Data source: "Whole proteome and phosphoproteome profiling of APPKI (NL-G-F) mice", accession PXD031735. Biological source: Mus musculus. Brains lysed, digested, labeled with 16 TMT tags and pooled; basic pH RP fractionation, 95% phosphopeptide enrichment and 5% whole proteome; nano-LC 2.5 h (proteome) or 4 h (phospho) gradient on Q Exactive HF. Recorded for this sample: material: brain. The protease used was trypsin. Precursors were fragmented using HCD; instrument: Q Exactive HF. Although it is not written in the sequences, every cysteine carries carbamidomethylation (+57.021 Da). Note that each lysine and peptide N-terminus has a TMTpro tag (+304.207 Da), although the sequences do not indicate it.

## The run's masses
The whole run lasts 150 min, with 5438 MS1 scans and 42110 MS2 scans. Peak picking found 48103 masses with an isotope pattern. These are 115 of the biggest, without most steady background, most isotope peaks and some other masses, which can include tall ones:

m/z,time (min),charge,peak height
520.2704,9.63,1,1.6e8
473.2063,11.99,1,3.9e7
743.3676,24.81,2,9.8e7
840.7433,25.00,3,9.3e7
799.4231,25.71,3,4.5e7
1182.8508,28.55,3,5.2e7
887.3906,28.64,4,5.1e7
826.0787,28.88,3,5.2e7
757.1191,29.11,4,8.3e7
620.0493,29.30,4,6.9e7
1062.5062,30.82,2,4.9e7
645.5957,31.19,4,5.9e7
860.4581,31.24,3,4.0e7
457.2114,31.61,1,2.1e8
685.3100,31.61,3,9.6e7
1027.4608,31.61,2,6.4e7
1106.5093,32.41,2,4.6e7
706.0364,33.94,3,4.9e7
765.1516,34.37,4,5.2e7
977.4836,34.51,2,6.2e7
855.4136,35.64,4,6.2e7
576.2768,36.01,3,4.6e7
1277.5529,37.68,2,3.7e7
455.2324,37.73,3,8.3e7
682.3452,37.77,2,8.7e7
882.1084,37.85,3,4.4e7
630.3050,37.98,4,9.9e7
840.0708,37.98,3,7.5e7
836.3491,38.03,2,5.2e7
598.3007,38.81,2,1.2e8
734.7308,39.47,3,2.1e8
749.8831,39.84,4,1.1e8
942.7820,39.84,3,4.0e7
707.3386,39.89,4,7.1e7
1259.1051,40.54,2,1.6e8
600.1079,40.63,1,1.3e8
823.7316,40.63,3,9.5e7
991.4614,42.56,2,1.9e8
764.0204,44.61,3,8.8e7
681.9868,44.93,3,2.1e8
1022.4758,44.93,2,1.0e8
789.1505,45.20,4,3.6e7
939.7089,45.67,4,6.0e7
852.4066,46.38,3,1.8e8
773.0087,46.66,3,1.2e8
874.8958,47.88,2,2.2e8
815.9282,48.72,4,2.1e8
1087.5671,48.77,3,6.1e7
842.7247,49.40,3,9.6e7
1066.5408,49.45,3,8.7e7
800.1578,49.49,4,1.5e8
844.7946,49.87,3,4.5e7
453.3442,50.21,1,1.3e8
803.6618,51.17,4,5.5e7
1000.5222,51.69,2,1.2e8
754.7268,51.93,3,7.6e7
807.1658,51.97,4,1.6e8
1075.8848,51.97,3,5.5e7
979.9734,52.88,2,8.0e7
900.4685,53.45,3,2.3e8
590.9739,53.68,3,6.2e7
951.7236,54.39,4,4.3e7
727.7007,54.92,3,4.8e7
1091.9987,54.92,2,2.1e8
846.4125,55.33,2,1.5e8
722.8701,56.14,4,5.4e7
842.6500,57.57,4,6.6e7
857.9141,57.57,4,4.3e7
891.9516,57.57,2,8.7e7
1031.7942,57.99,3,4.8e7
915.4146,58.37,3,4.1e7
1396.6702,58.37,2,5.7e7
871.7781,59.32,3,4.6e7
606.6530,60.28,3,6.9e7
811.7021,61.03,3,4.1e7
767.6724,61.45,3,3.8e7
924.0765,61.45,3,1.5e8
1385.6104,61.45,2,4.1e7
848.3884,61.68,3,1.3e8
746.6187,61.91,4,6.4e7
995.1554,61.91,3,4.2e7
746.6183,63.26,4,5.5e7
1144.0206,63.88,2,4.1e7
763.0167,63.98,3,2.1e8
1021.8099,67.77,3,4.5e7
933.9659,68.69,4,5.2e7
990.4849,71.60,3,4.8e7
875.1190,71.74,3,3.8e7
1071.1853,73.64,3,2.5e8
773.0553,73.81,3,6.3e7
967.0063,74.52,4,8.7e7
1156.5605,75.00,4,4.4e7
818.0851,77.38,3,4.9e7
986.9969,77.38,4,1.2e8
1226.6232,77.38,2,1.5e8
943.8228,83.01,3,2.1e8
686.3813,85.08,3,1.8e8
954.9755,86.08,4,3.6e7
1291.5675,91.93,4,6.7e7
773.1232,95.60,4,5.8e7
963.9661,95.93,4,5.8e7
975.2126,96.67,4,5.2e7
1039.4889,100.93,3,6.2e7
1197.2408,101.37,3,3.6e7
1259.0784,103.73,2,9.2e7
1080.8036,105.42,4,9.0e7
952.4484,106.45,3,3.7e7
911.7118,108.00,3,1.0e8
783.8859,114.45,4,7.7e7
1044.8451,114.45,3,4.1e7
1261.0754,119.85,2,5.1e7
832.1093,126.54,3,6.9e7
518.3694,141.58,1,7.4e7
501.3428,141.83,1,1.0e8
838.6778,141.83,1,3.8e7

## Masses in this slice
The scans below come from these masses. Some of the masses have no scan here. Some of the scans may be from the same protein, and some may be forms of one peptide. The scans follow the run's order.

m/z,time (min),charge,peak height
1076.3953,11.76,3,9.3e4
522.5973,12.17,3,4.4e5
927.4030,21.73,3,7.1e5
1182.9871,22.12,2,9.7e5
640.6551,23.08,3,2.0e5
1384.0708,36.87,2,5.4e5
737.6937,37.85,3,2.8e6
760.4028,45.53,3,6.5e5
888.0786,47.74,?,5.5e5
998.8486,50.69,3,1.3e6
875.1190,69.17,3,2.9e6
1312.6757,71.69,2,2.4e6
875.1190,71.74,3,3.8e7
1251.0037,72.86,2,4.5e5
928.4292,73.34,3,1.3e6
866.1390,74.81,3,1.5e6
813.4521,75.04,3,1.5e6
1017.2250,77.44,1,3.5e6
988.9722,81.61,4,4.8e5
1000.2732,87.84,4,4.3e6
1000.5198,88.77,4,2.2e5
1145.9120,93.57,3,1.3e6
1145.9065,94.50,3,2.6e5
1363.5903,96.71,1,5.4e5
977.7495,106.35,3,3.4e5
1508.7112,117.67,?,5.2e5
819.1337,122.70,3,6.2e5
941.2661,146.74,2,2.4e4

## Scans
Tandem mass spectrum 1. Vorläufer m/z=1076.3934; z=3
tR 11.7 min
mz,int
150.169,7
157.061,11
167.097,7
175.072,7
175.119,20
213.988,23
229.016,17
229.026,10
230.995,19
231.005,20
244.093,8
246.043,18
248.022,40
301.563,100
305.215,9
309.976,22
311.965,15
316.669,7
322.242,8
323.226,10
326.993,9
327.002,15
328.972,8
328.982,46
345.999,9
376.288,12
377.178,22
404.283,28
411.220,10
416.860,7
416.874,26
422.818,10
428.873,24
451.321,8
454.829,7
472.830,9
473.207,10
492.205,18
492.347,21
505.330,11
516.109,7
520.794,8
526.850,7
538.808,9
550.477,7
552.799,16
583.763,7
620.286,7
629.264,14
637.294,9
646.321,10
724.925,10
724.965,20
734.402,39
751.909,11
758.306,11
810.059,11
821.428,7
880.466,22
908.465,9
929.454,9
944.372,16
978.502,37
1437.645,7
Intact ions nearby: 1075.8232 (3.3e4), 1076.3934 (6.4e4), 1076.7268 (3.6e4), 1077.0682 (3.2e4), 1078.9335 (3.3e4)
Possible identities: unknown

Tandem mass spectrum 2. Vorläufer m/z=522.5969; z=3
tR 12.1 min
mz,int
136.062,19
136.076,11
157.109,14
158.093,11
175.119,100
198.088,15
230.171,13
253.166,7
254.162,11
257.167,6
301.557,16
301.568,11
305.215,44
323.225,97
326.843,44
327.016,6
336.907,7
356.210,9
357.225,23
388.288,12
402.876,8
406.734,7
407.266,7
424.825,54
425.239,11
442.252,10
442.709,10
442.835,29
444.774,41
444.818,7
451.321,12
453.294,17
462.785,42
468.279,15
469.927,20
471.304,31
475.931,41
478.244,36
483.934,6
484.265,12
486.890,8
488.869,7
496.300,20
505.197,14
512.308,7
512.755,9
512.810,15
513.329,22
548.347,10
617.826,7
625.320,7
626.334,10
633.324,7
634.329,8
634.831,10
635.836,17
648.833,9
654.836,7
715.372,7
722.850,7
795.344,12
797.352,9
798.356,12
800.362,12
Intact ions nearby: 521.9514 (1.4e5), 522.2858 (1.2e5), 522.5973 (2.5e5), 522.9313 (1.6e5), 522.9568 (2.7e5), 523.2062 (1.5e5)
Possible identities: {"YSREDS(+79.97)IRR": "99%"}
Fragment assignments: 136.076 = imm. Y, 157.109 = y1-18, 158.093 = y1-17, 175.119 = y1, 257.167 = y4-98^2, 305.215 = whole tag, 356.210 = b3^2, 468.279 = b1, 478.244 = b5^2, 512.755 = b6-98^2, 513.329 = y4-98

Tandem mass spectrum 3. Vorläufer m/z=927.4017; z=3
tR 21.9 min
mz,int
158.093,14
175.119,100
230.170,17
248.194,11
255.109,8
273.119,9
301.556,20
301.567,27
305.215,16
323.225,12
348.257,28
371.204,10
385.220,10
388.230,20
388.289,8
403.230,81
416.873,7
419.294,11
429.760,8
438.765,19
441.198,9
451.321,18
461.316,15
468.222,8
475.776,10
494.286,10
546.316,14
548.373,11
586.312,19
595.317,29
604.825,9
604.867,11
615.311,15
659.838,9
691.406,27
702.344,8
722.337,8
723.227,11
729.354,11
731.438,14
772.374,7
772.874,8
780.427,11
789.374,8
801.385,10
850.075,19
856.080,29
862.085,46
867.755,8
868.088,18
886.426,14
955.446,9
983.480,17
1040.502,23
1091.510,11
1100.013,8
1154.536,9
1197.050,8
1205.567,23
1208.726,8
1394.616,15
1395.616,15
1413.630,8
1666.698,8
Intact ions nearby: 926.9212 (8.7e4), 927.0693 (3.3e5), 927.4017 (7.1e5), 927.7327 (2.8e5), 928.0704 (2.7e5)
Possible identities: {"RTEARS(+79.97)S(+79.97)DEENGPPSSPDLDR as its M+1 isotope": "80%", "RTEARS(+79.97)S(+79.97)DEEN(+0.98)GPPSSPDLDR": "10%", "RT(+79.97)EARSS(+79.97)DEENGPPSSPDLDR as its M+1 isotope": "5%"}
Fragment assignments, taking the likeliest candidate: 158.093 = y1-17, 175.119 = y1, 273.119 = y2-17, 305.215 = whole tag, 385.220 = y3-18, 403.230 = y3, 441.198 = int(PDLD), 461.316 = b1, 494.286 = b6-98^2, 615.311 = y5, 691.406 = b3, 702.344 = y6, 789.374 = y7, 886.426 = y8, 983.480 = y9, 1040.502 = y10, 1154.536 = y11, 1394.616 = y13-18, 1395.616 = y13-17

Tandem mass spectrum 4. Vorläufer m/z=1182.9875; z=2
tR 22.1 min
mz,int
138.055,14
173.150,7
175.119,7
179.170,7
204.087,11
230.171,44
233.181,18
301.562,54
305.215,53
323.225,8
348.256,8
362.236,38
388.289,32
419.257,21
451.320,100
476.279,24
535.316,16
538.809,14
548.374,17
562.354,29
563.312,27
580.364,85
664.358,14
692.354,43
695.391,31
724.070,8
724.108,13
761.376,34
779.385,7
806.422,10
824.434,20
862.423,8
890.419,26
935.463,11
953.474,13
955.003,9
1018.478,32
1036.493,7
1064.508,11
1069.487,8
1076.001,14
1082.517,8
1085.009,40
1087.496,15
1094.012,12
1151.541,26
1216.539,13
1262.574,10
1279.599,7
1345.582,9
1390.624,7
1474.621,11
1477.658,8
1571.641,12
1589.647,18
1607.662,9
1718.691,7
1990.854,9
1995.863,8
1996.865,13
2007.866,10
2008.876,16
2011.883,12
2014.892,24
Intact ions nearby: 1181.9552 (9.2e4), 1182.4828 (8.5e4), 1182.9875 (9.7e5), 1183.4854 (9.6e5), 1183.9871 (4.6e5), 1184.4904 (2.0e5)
Possible identities: {"GGGSES(+79.97)EQS(+79.97)EEEDEK": "99%"}
Fragment assignments: 305.215 = whole tag, 362.236 = b1, 419.257 = b2, 451.320 = y1, 476.279 = b3, 535.316 = a4, 562.354 = y2-18, 563.312 = b4, 580.364 = y2, 664.358 = a5, 692.354 = b5, 695.391 = y3, 761.376 = b6-98, 806.422 = y4-18, 824.434 = y4, 890.419 = b7-98, 935.463 = y5-18, 953.474 = y5, 1018.478 = b8-98, 1064.508 = y6-18, 1082.517 = y6, 1151.541 = y7-98, 1279.599 = y8-98

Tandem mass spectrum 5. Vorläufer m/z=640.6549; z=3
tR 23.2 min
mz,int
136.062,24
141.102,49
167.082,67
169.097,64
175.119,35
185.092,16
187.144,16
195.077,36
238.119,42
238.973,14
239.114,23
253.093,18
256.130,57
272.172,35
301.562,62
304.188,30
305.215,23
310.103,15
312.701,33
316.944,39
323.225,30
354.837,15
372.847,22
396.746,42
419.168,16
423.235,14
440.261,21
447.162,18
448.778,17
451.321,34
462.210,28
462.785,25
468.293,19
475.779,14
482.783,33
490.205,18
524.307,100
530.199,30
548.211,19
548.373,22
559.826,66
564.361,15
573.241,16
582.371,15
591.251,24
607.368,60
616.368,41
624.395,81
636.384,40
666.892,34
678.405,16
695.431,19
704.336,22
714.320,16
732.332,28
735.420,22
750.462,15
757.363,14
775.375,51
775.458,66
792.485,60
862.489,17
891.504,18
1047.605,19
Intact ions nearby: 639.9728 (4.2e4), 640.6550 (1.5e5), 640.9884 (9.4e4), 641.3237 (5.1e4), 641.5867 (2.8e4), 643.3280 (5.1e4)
Possible identities: {"LSMRSAAS(+79.97)QPQGFR": "90%"}
Fragment assignments: 175.119 = y1, 396.746 = b4^2, 440.261 = b5^2, 475.779 = b6^2, 636.384 = b3, 775.458 = b4-17, 792.485 = b4, 862.489 = b5-17

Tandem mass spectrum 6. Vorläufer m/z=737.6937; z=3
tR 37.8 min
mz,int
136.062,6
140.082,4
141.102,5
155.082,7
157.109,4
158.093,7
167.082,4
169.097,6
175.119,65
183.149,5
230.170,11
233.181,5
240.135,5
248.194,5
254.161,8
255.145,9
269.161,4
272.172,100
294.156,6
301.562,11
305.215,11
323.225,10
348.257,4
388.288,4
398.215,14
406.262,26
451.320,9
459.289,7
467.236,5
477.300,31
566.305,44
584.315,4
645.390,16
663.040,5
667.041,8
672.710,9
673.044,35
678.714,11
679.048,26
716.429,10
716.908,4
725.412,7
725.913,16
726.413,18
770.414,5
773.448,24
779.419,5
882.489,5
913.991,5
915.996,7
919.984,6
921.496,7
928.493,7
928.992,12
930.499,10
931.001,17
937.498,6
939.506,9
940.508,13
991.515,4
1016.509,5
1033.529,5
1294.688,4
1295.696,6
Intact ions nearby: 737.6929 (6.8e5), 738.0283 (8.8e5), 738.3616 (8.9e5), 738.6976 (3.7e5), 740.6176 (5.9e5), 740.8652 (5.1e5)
Possible identities: {"TAPAAGPLPGRSS(+79.97)PAGS(+79.97)PR": "85%", "TAPAAGPLPGRS(+79.97)SPAGS(+79.97)PR": "15%"}
Fragment assignments, taking the likeliest candidate: 141.102 = int(AP-28), 155.082 = int(GP), 157.109 = y1-18, 158.093 = y1-17, 169.097 = int(AP), 175.119 = y1, 240.135 = int(APA), 254.161 = y2-18, 255.145 = y2-17, 272.172 = y2, 305.215 = whole tag, 398.215 = y4-98, 406.262 = b1, 459.289 = b2-18, 477.300 = b2, 566.305 = y6-98, 645.390 = b4, 716.429 = b5, 725.412 = b13-98^2, 773.448 = b6

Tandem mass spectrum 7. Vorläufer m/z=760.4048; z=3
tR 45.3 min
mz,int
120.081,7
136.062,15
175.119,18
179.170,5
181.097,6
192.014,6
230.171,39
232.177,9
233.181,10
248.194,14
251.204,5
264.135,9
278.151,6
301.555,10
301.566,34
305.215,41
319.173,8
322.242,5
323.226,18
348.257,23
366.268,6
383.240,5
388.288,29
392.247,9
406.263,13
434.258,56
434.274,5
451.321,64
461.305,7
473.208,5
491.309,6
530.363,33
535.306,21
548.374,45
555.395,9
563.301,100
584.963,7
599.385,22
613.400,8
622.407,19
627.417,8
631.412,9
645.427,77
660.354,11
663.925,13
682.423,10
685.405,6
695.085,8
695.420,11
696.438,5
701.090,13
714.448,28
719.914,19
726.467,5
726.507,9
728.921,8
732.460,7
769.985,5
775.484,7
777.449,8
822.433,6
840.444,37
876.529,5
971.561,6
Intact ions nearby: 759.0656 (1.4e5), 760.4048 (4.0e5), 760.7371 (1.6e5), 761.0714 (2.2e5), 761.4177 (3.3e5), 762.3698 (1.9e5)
Possible identities: {"EEPPT(+79.97)PKS(+79.97)PPK": "99%"}
Fragment assignments: 305.215 = whole tag, 406.263 = a1, 434.258 = b1, 451.321 = y1, 530.363 = y2-18, 535.306 = a2, 548.374 = y2, 563.301 = b2, 622.407 = y6-98^2, 627.417 = y3-18, 645.427 = y3, 660.354 = b3, 685.405 = b7-98^2, 714.448 = y4-98, 840.444 = b5-98

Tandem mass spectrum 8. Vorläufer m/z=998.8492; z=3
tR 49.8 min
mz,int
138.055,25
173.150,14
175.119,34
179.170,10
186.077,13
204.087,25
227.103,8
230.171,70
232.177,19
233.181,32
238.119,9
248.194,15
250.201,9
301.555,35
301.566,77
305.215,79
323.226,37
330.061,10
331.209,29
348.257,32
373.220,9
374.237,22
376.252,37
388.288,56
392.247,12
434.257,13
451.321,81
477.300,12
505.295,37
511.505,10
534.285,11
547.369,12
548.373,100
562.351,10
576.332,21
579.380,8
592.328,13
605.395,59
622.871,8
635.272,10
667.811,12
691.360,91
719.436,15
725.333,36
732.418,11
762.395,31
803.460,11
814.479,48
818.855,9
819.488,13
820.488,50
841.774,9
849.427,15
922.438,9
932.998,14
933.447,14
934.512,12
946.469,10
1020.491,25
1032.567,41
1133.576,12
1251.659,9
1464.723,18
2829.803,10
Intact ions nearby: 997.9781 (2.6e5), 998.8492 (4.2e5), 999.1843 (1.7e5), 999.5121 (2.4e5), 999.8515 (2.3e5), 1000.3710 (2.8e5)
Possible identities: {"AEADASGNLTKES(+79.97)PDTNGPK": "95%"}
Fragment assignments: 305.215 = whole tag, 348.257 = a1, 376.252 = b1, 451.321 = y1, 477.300 = a2, 505.295 = b2, 548.373 = y2, 562.351 = int(KE), 576.332 = b3, 605.395 = y3, 691.360 = b4, 719.436 = y4, 762.395 = b5, 803.460 = y5-17, 820.488 = y5, 849.427 = b6, 932.998 = b13-98^2, 1020.491 = b8, 1032.567 = y7, 1133.576 = b9

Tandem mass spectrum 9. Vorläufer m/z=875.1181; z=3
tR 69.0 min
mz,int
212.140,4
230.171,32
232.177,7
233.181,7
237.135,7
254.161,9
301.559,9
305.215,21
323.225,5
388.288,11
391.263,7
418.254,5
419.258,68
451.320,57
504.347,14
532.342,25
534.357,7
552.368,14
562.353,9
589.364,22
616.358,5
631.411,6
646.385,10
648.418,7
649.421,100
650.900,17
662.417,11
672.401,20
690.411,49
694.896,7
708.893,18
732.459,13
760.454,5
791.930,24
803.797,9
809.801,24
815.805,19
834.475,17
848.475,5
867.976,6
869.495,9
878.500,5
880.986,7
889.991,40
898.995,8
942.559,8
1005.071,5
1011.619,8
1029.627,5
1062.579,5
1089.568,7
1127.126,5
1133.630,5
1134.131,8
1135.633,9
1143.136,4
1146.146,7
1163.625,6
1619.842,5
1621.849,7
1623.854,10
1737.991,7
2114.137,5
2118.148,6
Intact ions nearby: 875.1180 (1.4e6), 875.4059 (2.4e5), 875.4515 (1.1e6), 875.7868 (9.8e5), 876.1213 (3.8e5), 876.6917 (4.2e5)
Possible identities: {"NLGTPTSSTPRPS(+79.97)IT(+79.97)PTK": "90%", "NLGTPTSST(+79.97)PRPSIT(+79.97)PTK": "5%"}
Fragment assignments, taking the likeliest candidate: 254.161 = int(PR), 305.215 = whole tag, 391.263 = a1, 419.258 = b1, 451.320 = y1, 504.347 = a2, 532.342 = b2, 534.357 = y2-18, 552.368 = y2, 589.364 = b3, 631.411 = y3-18, 649.421 = y3, 662.417 = a4, 672.401 = b4-18, 690.411 = b4, 708.893 = b11^2, 732.459 = y4-98, 791.930 = b13-98^2, 848.475 = b14-98^2, 1062.579 = b8, 1135.633 = a9, 1163.625 = b9

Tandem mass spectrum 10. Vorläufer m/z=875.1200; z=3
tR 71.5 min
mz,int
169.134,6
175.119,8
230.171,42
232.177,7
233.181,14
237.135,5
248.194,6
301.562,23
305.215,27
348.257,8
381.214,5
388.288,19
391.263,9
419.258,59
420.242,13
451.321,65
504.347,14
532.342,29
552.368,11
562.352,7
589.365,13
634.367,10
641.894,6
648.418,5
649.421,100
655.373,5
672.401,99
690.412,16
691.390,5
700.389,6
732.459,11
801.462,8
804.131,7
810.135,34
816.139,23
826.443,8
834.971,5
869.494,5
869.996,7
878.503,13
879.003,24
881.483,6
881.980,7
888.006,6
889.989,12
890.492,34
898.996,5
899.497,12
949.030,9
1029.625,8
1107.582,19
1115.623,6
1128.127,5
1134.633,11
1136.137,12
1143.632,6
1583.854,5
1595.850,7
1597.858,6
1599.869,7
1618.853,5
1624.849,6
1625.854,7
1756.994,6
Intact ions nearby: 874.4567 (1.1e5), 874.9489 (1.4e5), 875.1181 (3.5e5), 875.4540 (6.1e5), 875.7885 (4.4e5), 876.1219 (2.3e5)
Possible identities: {"NLGTPTSST(+79.97)PRPSIT(+79.97)PTK": "30%", "NLGT(+79.97)PTSSTPRPSIT(+79.97)PTK": "20%", "NLGTPTS(+79.97)STPRPSIT(+79.97)PTK": "15%", "NLGTPTSS(+79.97)TPRPSIT(+79.97)PTK": "10%"}
Fragment assignments, taking the likeliest candidate: 305.215 = whole tag, 391.263 = a1, 419.258 = b1, 451.321 = y1, 504.347 = a2, 532.342 = b2, 552.368 = y2, 589.365 = b3, 641.894 = y9-98^2, 649.421 = y3, 672.401 = b4-18, 690.412 = b4, 732.459 = y4-98, 1029.625 = y7-98

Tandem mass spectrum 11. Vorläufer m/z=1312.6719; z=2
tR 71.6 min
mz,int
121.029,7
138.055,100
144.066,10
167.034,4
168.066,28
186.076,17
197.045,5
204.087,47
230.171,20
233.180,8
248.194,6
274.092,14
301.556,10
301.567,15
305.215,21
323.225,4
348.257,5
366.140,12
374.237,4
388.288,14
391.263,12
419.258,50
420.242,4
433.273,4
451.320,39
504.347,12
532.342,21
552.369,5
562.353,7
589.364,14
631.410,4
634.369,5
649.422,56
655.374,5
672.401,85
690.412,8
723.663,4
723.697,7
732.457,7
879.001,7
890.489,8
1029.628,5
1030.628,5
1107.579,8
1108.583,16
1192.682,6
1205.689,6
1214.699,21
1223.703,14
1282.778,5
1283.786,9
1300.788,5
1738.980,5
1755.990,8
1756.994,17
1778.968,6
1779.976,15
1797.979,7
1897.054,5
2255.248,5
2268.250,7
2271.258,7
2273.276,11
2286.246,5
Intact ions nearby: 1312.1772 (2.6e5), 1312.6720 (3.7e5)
Possible identities: {"NLGT(+79.97)PTSSTPRPSIT(+79.97)PTK as its M+1 isotope": "50%", "NLGTPTSST(+79.97)PRPSIT(+79.97)PTK as its M+1 isotope": "10%", "NLGTPT(+79.97)SSTPRPSIT(+79.97)PTK as its M+1 isotope": "10%", "NLGTPTS(+79.97)STPRPSIT(+79.97)PTK as its M+1 isotope": "5%"}
Fragment assignments, taking the likeliest candidate: 305.215 = whole tag, 391.263 = a1, 419.258 = b1, 451.320 = y1, 504.347 = a2, 532.342 = b2, 552.369 = y2, 589.364 = b3, 631.410 = y3-18, 649.422 = y3, 672.401 = b4-98, 732.457 = y4-98, 1029.628 = y7-98, 1030.628 = y7-98 isotope, 1282.778 = y9-98, 1283.786 = y9-98 isotope, 1755.990 = y14-98, 1756.994 = y14-98 isotope

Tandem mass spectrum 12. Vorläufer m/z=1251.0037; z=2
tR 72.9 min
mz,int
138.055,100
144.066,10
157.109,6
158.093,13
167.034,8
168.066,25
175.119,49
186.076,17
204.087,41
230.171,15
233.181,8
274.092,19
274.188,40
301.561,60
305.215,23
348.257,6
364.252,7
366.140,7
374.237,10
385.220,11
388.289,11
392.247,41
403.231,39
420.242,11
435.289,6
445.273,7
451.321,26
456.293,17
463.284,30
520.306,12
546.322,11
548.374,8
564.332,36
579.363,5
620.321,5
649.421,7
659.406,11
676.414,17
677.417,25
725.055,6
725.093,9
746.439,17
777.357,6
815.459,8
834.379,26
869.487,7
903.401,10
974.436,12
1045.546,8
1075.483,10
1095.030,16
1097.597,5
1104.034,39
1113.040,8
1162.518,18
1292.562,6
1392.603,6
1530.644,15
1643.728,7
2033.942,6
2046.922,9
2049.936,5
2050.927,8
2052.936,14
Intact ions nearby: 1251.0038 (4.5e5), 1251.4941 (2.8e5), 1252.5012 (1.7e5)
Possible identities: {"SATLS(+79.97)S(+79.97)TESTAS(+79.97)GMQDEVR": "90%", "SATLS(+79.97)ST(+79.97)ESTAS(+79.97)GMQDEVR": "5%"}
Fragment assignments, taking the likeliest candidate: 157.109 = y1-18, 158.093 = y1-17, 175.119 = y1, 274.188 = y2, 305.215 = whole tag, 364.252 = a1, 385.220 = y3-18, 392.247 = b1, 403.231 = y3, 435.289 = a2, 445.273 = b2-18, 463.284 = b2, 546.322 = b3-18, 564.332 = b3, 649.421 = a4, 659.406 = b4-18, 677.417 = b4, 746.439 = b5-98, 777.357 = y6, 834.379 = y7, 903.401 = y8-98, 974.436 = y9-98, 1075.483 = y10-98, 1162.518 = y11-98, 1392.603 = y13-98

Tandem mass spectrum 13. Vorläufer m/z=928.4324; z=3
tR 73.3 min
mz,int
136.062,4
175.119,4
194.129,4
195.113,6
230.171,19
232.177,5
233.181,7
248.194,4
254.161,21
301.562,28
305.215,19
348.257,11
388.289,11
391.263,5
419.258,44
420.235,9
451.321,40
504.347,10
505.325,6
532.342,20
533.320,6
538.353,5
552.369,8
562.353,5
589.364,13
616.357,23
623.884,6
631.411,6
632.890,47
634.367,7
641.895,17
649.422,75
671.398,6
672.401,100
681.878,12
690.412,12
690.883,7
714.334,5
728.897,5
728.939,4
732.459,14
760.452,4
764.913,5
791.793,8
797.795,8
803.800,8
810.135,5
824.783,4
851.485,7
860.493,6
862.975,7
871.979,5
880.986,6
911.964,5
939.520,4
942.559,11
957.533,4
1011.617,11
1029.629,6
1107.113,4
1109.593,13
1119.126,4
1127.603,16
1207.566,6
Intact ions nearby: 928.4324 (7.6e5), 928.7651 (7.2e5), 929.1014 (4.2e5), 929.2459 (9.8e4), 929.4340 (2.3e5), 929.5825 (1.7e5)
Possible identities: {"NLGTPTS(+79.97)S(+79.97)T(+79.97)PRPSIT(+79.97)PTK": "35%", "NLGT(+79.97)PTSS(+79.97)T(+79.97)PRPSIT(+79.97)PTK": "25%", "NLGTPT(+79.97)SS(+79.97)T(+79.97)PRPSIT(+79.97)PTK": "20%", "NLGTPT(+79.97)S(+79.97)ST(+79.97)PRPSIT(+79.97)PTK": "5%"}
Fragment assignments, taking the likeliest candidate: 254.161 = int(PR), 305.215 = whole tag, 391.263 = a1, 419.258 = b1, 451.321 = y1, 504.347 = a2, 532.342 = b2, 552.369 = y2, 589.364 = b3, 631.411 = y3-18, 641.895 = y9-98^2, 649.422 = y3, 672.401 = b4-18, 681.878 = y9-18^2, 690.412 = b4, 690.883 = y9^2, 732.459 = y4-98, 957.533 = b7-98, 1029.629 = y7-98, 1109.593 = y7-18, 1127.603 = y7

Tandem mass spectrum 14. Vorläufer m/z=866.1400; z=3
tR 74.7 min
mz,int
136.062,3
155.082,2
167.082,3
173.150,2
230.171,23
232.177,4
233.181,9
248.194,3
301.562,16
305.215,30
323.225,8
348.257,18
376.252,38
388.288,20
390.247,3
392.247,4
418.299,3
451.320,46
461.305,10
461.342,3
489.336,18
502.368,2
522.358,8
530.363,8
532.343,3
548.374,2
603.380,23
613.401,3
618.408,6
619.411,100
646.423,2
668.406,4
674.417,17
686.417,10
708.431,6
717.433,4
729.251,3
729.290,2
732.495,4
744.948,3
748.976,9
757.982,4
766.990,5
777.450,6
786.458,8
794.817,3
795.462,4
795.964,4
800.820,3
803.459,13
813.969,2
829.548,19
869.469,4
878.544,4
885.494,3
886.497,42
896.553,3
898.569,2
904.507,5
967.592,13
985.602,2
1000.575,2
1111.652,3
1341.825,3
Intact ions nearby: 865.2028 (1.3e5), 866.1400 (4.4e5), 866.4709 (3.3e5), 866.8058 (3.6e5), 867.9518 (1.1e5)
Possible identities: {"ALNAET(+79.97)PKSS(+79.97)PLPAK": "90%", "ALNAET(+79.97)PKS(+79.97)SPLPAK": "10%"}
Fragment assignments, taking the likeliest candidate: 305.215 = whole tag, 348.257 = a1, 376.252 = b1, 451.320 = y1, 461.342 = a2, 489.336 = b2, 502.368 = int(PK-28), 522.358 = y2, 530.363 = int(PK), 603.380 = b3, 619.411 = y3, 646.423 = a4, 674.417 = b4, 708.431 = b8-98^2, 732.495 = y4, 757.982 = y9-98^2, 803.459 = b5, 829.548 = y5, 886.497 = b6-98, 898.569 = y6-98, 985.602 = y7-98

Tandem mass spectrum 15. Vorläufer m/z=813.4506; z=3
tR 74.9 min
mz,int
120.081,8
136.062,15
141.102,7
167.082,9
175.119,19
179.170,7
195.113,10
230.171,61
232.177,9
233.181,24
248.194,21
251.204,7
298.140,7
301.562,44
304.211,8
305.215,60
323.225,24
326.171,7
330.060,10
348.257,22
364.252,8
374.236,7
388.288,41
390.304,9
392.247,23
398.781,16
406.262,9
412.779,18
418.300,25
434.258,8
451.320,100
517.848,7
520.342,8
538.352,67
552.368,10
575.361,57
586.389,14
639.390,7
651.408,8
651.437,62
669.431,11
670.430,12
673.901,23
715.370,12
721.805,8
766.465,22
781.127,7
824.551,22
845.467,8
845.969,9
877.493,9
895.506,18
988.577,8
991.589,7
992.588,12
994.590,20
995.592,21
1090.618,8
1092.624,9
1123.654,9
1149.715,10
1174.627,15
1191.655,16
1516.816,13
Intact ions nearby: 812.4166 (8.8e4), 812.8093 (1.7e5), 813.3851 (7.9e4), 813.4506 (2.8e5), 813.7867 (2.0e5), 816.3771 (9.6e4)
Possible identities: {"SKPLDQS(+79.97)VEDLSK": "99%"}
Fragment assignments: 305.215 = whole tag, 326.171 = int(PLD), 364.252 = a1, 392.247 = b1, 412.779 = b2^2, 451.320 = y1, 517.848 = b4^2, 520.342 = y2-18, 538.352 = y2, 575.361 = b5^2, 639.390 = b6^2, 651.437 = y3, 673.901 = b7-98^2, 766.465 = y4, 824.551 = b2, 845.467 = b10-98^2, 845.969 = b10-98^2 isotope, 877.493 = y5-18, 895.506 = y5, 1149.715 = b5, 1191.655 = y8-98, 1516.816 = y11-98

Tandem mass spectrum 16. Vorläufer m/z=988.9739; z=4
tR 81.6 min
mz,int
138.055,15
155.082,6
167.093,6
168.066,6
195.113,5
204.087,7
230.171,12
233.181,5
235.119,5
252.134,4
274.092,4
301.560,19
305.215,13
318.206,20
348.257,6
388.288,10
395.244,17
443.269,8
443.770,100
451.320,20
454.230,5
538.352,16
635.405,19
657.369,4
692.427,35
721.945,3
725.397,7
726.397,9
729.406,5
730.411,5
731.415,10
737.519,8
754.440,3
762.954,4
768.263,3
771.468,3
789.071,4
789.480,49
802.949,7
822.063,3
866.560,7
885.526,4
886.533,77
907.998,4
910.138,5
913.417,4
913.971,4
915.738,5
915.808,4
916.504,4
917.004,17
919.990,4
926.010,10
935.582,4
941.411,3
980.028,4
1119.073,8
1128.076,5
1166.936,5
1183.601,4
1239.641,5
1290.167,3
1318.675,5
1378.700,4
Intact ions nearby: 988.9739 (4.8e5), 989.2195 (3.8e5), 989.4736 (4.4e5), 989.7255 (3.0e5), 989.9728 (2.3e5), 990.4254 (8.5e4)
Possible identities: {"KES(+79.97)LSESRDLDGS(+79.97)YDQLT(+79.97)GHPPGPSK": "25%", "KES(+79.97)LSESRDLDGSY(+79.97)DQLT(+79.97)GHPPGPSK": "20%", "KES(+79.97)LSESRDLDGS(+79.97)Y(+79.97)DQLTGHPPGPSK": "15%"}
Fragment assignments, taking the likeliest candidate: 155.082 = int(PG), 195.113 = int(PP), 235.119 = int(HP), 252.134 = int(PPG), 305.215 = whole tag, 318.206 = y3^2, 395.244 = y5^2, 443.770 = y6^2, 451.320 = y1, 538.352 = y2, 635.405 = y3, 692.427 = y4, 737.519 = b1, 754.440 = b8-98^2, 771.468 = y5-18, 789.480 = y5, 866.560 = b2, 886.533 = y6, 926.010 = b11-98^2, 935.582 = b3-98

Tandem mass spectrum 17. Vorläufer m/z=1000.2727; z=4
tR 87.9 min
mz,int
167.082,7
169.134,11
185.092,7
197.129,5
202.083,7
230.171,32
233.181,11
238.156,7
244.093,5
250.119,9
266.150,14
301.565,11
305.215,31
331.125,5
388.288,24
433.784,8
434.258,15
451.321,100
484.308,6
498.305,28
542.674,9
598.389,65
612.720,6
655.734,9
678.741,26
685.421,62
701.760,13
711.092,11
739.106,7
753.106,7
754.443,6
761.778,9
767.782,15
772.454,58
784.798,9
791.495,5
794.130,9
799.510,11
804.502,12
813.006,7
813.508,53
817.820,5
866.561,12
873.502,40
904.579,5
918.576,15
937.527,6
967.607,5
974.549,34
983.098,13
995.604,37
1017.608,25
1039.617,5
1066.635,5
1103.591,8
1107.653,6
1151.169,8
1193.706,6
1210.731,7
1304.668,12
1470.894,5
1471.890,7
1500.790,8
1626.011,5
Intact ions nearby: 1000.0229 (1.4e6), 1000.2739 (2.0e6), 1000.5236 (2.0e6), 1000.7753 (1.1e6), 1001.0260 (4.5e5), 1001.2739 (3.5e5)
Possible identities: {"EKEPTKPLES(+79.97)PTS(+79.97)PVSNETTSSFK as its M+1 isotope": "85%", "EKEPTKPLES(+79.97)PT(+79.97)SPVSNETTSSFK as its M+1 isotope": "10%"}
Fragment assignments, taking the likeliest candidate: 169.134 = int(PV-28), 197.129 = int(PV), 202.083 = int(SN), 244.093 = int(NE), 305.215 = whole tag, 331.125 = int(SNE), 433.784 = b2^2, 434.258 = b1, 451.321 = y1, 498.305 = b3^2, 542.674 = b6^3, 598.389 = y2, 612.720 = b8^3, 655.734 = b9^3, 685.421 = y3, 754.443 = y4-18, 772.454 = y4, 804.502 = b6-18^2, 813.508 = b6^2, 866.561 = b2, 873.502 = y5, 918.576 = b8^2, 967.607 = a3, 974.549 = y6, 983.098 = b9^2, 995.604 = b3, 1017.608 = b10-98^2, 1103.591 = y7, 1193.706 = b5, 1304.668 = y9, 1500.790 = y11, 1626.011 = b6

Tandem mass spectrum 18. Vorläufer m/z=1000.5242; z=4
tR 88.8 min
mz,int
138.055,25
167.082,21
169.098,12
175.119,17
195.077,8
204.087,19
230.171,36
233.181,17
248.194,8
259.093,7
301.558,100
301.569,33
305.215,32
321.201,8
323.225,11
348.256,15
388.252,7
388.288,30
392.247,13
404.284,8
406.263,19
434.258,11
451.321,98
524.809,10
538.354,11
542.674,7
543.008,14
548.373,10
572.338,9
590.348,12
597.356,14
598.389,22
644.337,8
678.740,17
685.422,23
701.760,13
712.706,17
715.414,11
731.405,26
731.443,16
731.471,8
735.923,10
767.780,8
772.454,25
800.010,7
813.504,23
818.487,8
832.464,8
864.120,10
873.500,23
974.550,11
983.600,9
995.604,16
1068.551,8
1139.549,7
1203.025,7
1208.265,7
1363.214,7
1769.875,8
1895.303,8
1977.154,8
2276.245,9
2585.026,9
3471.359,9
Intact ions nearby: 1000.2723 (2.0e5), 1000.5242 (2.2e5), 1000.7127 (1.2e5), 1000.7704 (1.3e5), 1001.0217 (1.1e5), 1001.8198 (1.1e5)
Possible identities: {"EKEPTKPLES(+79.97)PTS(+79.97)PVSNETTSSFK as its M+2 isotope": "50%", "EKEPTKPLESPTS(+79.97)PVS(+79.97)NETTSSFK as its M+2 isotope": "10%", "EKEPTKPLES(+79.97)PTSPVS(+79.97)NETTSSFK as its M+2 isotope": "10%", "EKEPTKPLES(+79.97)PT(+79.97)SPVSNETTSSFK as its M+2 isotope": "10%"}
Fragment assignments, taking the likeliest candidate: 305.215 = whole tag, 406.263 = a1, 434.258 = b1, 451.321 = y1, 542.674 = b6^3, 543.008 = b6^3 isotope, 597.356 = b5^2, 598.389 = y2, 685.422 = y3, 772.454 = y4, 813.504 = b6^2, 873.500 = y5, 974.550 = y6, 995.604 = b3

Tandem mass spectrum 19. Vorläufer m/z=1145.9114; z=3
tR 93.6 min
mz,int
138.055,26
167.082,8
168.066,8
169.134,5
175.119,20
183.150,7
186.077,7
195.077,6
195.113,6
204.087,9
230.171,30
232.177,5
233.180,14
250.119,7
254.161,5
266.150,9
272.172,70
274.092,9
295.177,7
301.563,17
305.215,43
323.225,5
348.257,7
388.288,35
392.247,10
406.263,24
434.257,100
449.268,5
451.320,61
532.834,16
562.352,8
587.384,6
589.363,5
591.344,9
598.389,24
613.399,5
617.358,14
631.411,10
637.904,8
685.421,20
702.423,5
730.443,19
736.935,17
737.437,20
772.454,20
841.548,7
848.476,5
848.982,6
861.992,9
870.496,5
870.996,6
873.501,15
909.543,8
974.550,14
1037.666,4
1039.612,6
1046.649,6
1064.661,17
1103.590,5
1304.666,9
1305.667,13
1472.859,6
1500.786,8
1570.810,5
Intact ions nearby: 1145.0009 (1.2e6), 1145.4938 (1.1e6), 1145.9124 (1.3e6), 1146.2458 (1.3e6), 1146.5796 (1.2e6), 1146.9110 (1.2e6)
Possible identities: {"EPTKPLES(+79.97)PTS(+79.97)PVSNETTSSFK": "90%", "EPTKPLES(+79.97)PT(+79.97)SPVSNETTSSFK": "10%"}
Fragment assignments, taking the likeliest candidate: 305.215 = whole tag, 406.263 = a1, 434.257 = b1, 451.320 = y1, 532.834 = b4^2, 598.389 = y2, 613.399 = int(PTK-18), 631.411 = int(PTK), 637.904 = b6^2, 685.421 = y3, 702.423 = b7^2, 736.935 = b8-98^2, 737.437 = b8-98^2 isotope, 772.454 = y4, 841.548 = int(PTKPL), 873.501 = y5, 974.550 = y6, 1046.649 = b4-18, 1064.661 = b4, 1103.590 = y7, 1304.666 = y9, 1305.667 = y9 isotope, 1472.859 = b8-98, 1500.786 = y11

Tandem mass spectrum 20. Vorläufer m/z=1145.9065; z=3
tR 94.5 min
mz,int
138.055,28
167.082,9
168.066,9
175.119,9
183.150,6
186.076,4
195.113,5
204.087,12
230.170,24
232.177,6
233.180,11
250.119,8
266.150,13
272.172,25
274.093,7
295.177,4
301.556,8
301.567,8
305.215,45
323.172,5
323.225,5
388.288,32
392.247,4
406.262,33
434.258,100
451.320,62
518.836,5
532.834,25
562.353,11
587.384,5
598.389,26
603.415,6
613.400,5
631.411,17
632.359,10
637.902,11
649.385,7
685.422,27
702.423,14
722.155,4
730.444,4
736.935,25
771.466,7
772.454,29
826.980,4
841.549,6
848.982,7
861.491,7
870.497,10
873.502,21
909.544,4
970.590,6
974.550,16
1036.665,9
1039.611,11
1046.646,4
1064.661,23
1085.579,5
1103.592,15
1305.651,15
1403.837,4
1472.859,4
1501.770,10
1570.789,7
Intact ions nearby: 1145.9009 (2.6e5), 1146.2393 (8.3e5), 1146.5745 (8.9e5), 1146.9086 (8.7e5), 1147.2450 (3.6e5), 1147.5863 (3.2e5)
The same precursor as scan 19. The peaks in common include scan 19's b7^2, y1, y2, y3, y4, y5, y6 and y7.
Possible identities: {"EPTKPLES(+79.97)PTS(+79.97)PVSNETTSSFK": "75%", "EPTKPLES(+79.97)PTSPVS(+79.97)NETTSSFK": "10%", "EPTKPLES(+79.97)PT(+79.97)SPVSNETTSSFK": "10%"}
Fragment assignments, taking the likeliest candidate: 305.215 = whole tag, 406.262 = a1, 434.258 = b1, 451.320 = y1, 532.834 = b4^2, 598.389 = y2, 613.400 = int(PTK-18), 631.411 = int(PTK), 632.359 = b3, 637.902 = b6^2, 685.422 = y3, 702.423 = b7^2, 736.935 = b8-98^2, 772.454 = y4, 841.549 = int(PTKPL), 873.502 = y5, 970.590 = int(PTKPLE), 974.550 = y6, 1036.665 = a4, 1046.646 = b4-18, 1064.661 = b4, 1085.579 = y7-18, 1103.592 = y7, 1403.837 = b7, 1472.859 = b8-98

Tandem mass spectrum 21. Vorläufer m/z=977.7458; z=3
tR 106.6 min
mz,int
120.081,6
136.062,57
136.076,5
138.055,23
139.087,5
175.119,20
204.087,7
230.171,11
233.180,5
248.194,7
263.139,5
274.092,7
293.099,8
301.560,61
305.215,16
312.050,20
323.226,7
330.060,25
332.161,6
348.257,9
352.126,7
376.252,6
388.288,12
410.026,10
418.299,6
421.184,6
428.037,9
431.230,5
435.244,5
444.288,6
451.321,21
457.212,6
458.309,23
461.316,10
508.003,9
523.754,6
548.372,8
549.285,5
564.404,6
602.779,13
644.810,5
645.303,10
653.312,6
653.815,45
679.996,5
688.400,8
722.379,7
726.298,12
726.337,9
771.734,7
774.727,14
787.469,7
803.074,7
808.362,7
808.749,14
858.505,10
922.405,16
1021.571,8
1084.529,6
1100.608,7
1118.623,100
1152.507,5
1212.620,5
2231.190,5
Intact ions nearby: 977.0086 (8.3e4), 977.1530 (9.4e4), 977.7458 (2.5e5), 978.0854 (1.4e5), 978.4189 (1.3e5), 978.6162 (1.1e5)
Possible identities: unidentified

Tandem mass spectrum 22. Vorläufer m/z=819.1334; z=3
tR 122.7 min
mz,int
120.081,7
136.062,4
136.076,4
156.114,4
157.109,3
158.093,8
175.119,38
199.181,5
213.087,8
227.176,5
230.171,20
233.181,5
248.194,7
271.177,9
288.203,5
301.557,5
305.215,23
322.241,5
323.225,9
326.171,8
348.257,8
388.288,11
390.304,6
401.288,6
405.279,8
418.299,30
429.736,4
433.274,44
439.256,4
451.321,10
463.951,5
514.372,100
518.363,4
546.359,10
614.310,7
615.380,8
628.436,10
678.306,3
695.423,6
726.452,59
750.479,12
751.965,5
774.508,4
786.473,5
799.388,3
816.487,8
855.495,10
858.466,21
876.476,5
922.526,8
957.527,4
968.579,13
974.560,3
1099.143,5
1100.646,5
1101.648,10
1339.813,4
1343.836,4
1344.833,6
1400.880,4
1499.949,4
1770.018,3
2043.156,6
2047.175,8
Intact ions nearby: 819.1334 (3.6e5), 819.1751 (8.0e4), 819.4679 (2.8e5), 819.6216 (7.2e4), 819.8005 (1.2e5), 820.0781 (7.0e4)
Possible identities: {"QIS(+79.97)QDVKLEPDILLR": "99%"}
Fragment assignments: 157.109 = y1-18, 158.093 = y1-17, 175.119 = y1, 199.181 = int(IL-28), 213.087 = int(PD), 227.176 = int(IL), 271.177 = y2-17, 288.203 = y2, 305.215 = whole tag, 326.171 = int(PDI), 401.288 = y3, 405.279 = a1, 433.274 = b1, 439.256 = int(PDIL), 514.372 = y4, 518.363 = a2, 546.359 = b2, 615.380 = b3-98, 695.423 = b7-98^2, 726.452 = y6, 750.479 = y10^2, 751.965 = b8-98^2, 774.508 = int(VKLE), 786.473 = p-98^3, 816.487 = b9-98^2, 855.495 = y7, 858.466 = b5-98, 922.526 = b11-98^2, 957.527 = b6-98, 968.579 = y8, 1400.880 = y9, 1499.949 = y10

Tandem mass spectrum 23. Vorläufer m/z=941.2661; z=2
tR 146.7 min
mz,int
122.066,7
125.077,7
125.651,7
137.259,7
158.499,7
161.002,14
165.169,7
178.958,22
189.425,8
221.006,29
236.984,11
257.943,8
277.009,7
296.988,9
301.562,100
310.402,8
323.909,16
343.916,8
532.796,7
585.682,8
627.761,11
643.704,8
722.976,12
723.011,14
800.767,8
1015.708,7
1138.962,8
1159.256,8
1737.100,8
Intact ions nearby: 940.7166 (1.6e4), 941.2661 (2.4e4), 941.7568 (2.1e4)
Possible identities: no confident match

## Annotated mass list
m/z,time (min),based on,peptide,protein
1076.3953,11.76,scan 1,unlabelled,-
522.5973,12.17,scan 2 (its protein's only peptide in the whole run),YSREDS(+79.97)IRR,Psd3 (rests on one peptide)
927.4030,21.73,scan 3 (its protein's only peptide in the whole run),RTEARS(+79.97)S(+79.97)DEENGPPSSPDLDR as its M+1 isotope (modification uncertain),Akt1s1 (rests on one peptide)
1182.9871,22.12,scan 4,GGGSES(+79.97)EQS(+79.97)EEEDEK,Ap3b2
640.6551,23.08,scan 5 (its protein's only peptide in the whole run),LSMRSAAS(+79.97)QPQGFR,Gpc5 (rests on one peptide)
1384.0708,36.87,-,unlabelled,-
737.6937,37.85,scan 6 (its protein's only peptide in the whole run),TAPAAGPLPGRSS(+79.97)PAGS(+79.97)PR (site uncertain),Pak6 (rests on one peptide)
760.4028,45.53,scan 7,EEPPT(+79.97)PKS(+79.97)PPK,Fmnl1
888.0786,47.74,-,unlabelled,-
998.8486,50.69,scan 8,AEADASGNLTKES(+79.97)PDTNGPK,Akap12
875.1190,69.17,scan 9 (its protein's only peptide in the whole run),NLGTPTSSTPRPS(+79.97)IT(+79.97)PTK (site uncertain),C2cd2l (rests on one peptide)
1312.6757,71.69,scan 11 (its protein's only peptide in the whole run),NLGT(+79.97)PTSSTPRPSIT(+79.97)PTK as its M+1 isotope (uncertain),"C2cd2l, if the peptide is right (rests on one peptide)"
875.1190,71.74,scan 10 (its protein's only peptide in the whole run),NLGTPTSST(+79.97)PRPSIT(+79.97)PTK (only a guess),"C2cd2l, if the peptide is right (rests on one peptide)"
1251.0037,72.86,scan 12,SATLS(+79.97)S(+79.97)TESTAS(+79.97)GMQDEVR (site uncertain),Akap12
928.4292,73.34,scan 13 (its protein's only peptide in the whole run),NLGTPTS(+79.97)S(+79.97)T(+79.97)PRPSIT(+79.97)PTK (site uncertain),C2cd2l (rests on one peptide)
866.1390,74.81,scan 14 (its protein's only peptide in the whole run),ALNAET(+79.97)PKSS(+79.97)PLPAK (site uncertain),Mepce (rests on one peptide)
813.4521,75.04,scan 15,SKPLDQS(+79.97)VEDLSK,Fmnl1
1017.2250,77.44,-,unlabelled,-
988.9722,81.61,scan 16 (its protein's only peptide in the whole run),KES(+79.97)LSESRDLDGS(+79.97)YDQLT(+79.97)GHPPGPSK (only a guess),"Kcnip2, if the peptide is right (rests on one peptide)"
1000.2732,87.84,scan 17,EKEPTKPLES(+79.97)PTS(+79.97)PVSNETTSSFK as its M+1 isotope (site uncertain),Akap12
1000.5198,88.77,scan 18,EKEPTKPLES(+79.97)PTS(+79.97)PVSNETTSSFK as its M+2 isotope (only a guess),"Akap12, if the peptide is right"
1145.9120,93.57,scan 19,EPTKPLES(+79.97)PTS(+79.97)PVSNETTSSFK (site uncertain),Akap12
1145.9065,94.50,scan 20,EPTKPLES(+79.97)PTS(+79.97)PVSNETTSSFK (site uncertain),Akap12
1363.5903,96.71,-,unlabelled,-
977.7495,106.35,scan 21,unlabelled,-
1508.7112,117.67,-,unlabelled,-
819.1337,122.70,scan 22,QIS(+79.97)QDVKLEPDILLR,Ampd2
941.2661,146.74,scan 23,unlabelled,-

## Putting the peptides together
- Scans 7 and 15: 2 peptides of Formin-like protein 1 (Fmnl1, Q9JL26). These scans cover residues 178-190 and 1014-1024 of its 1094 residues.
- Scans 8, 12, 17, 19 and 20: 4 peptides of A-kinase anchor protein 12 (Akap12, Q9WTQ5). These scans cover residues 261-284, 626-644 and 1633-1652 of its 1684 residues. Scan 18 may belong here too.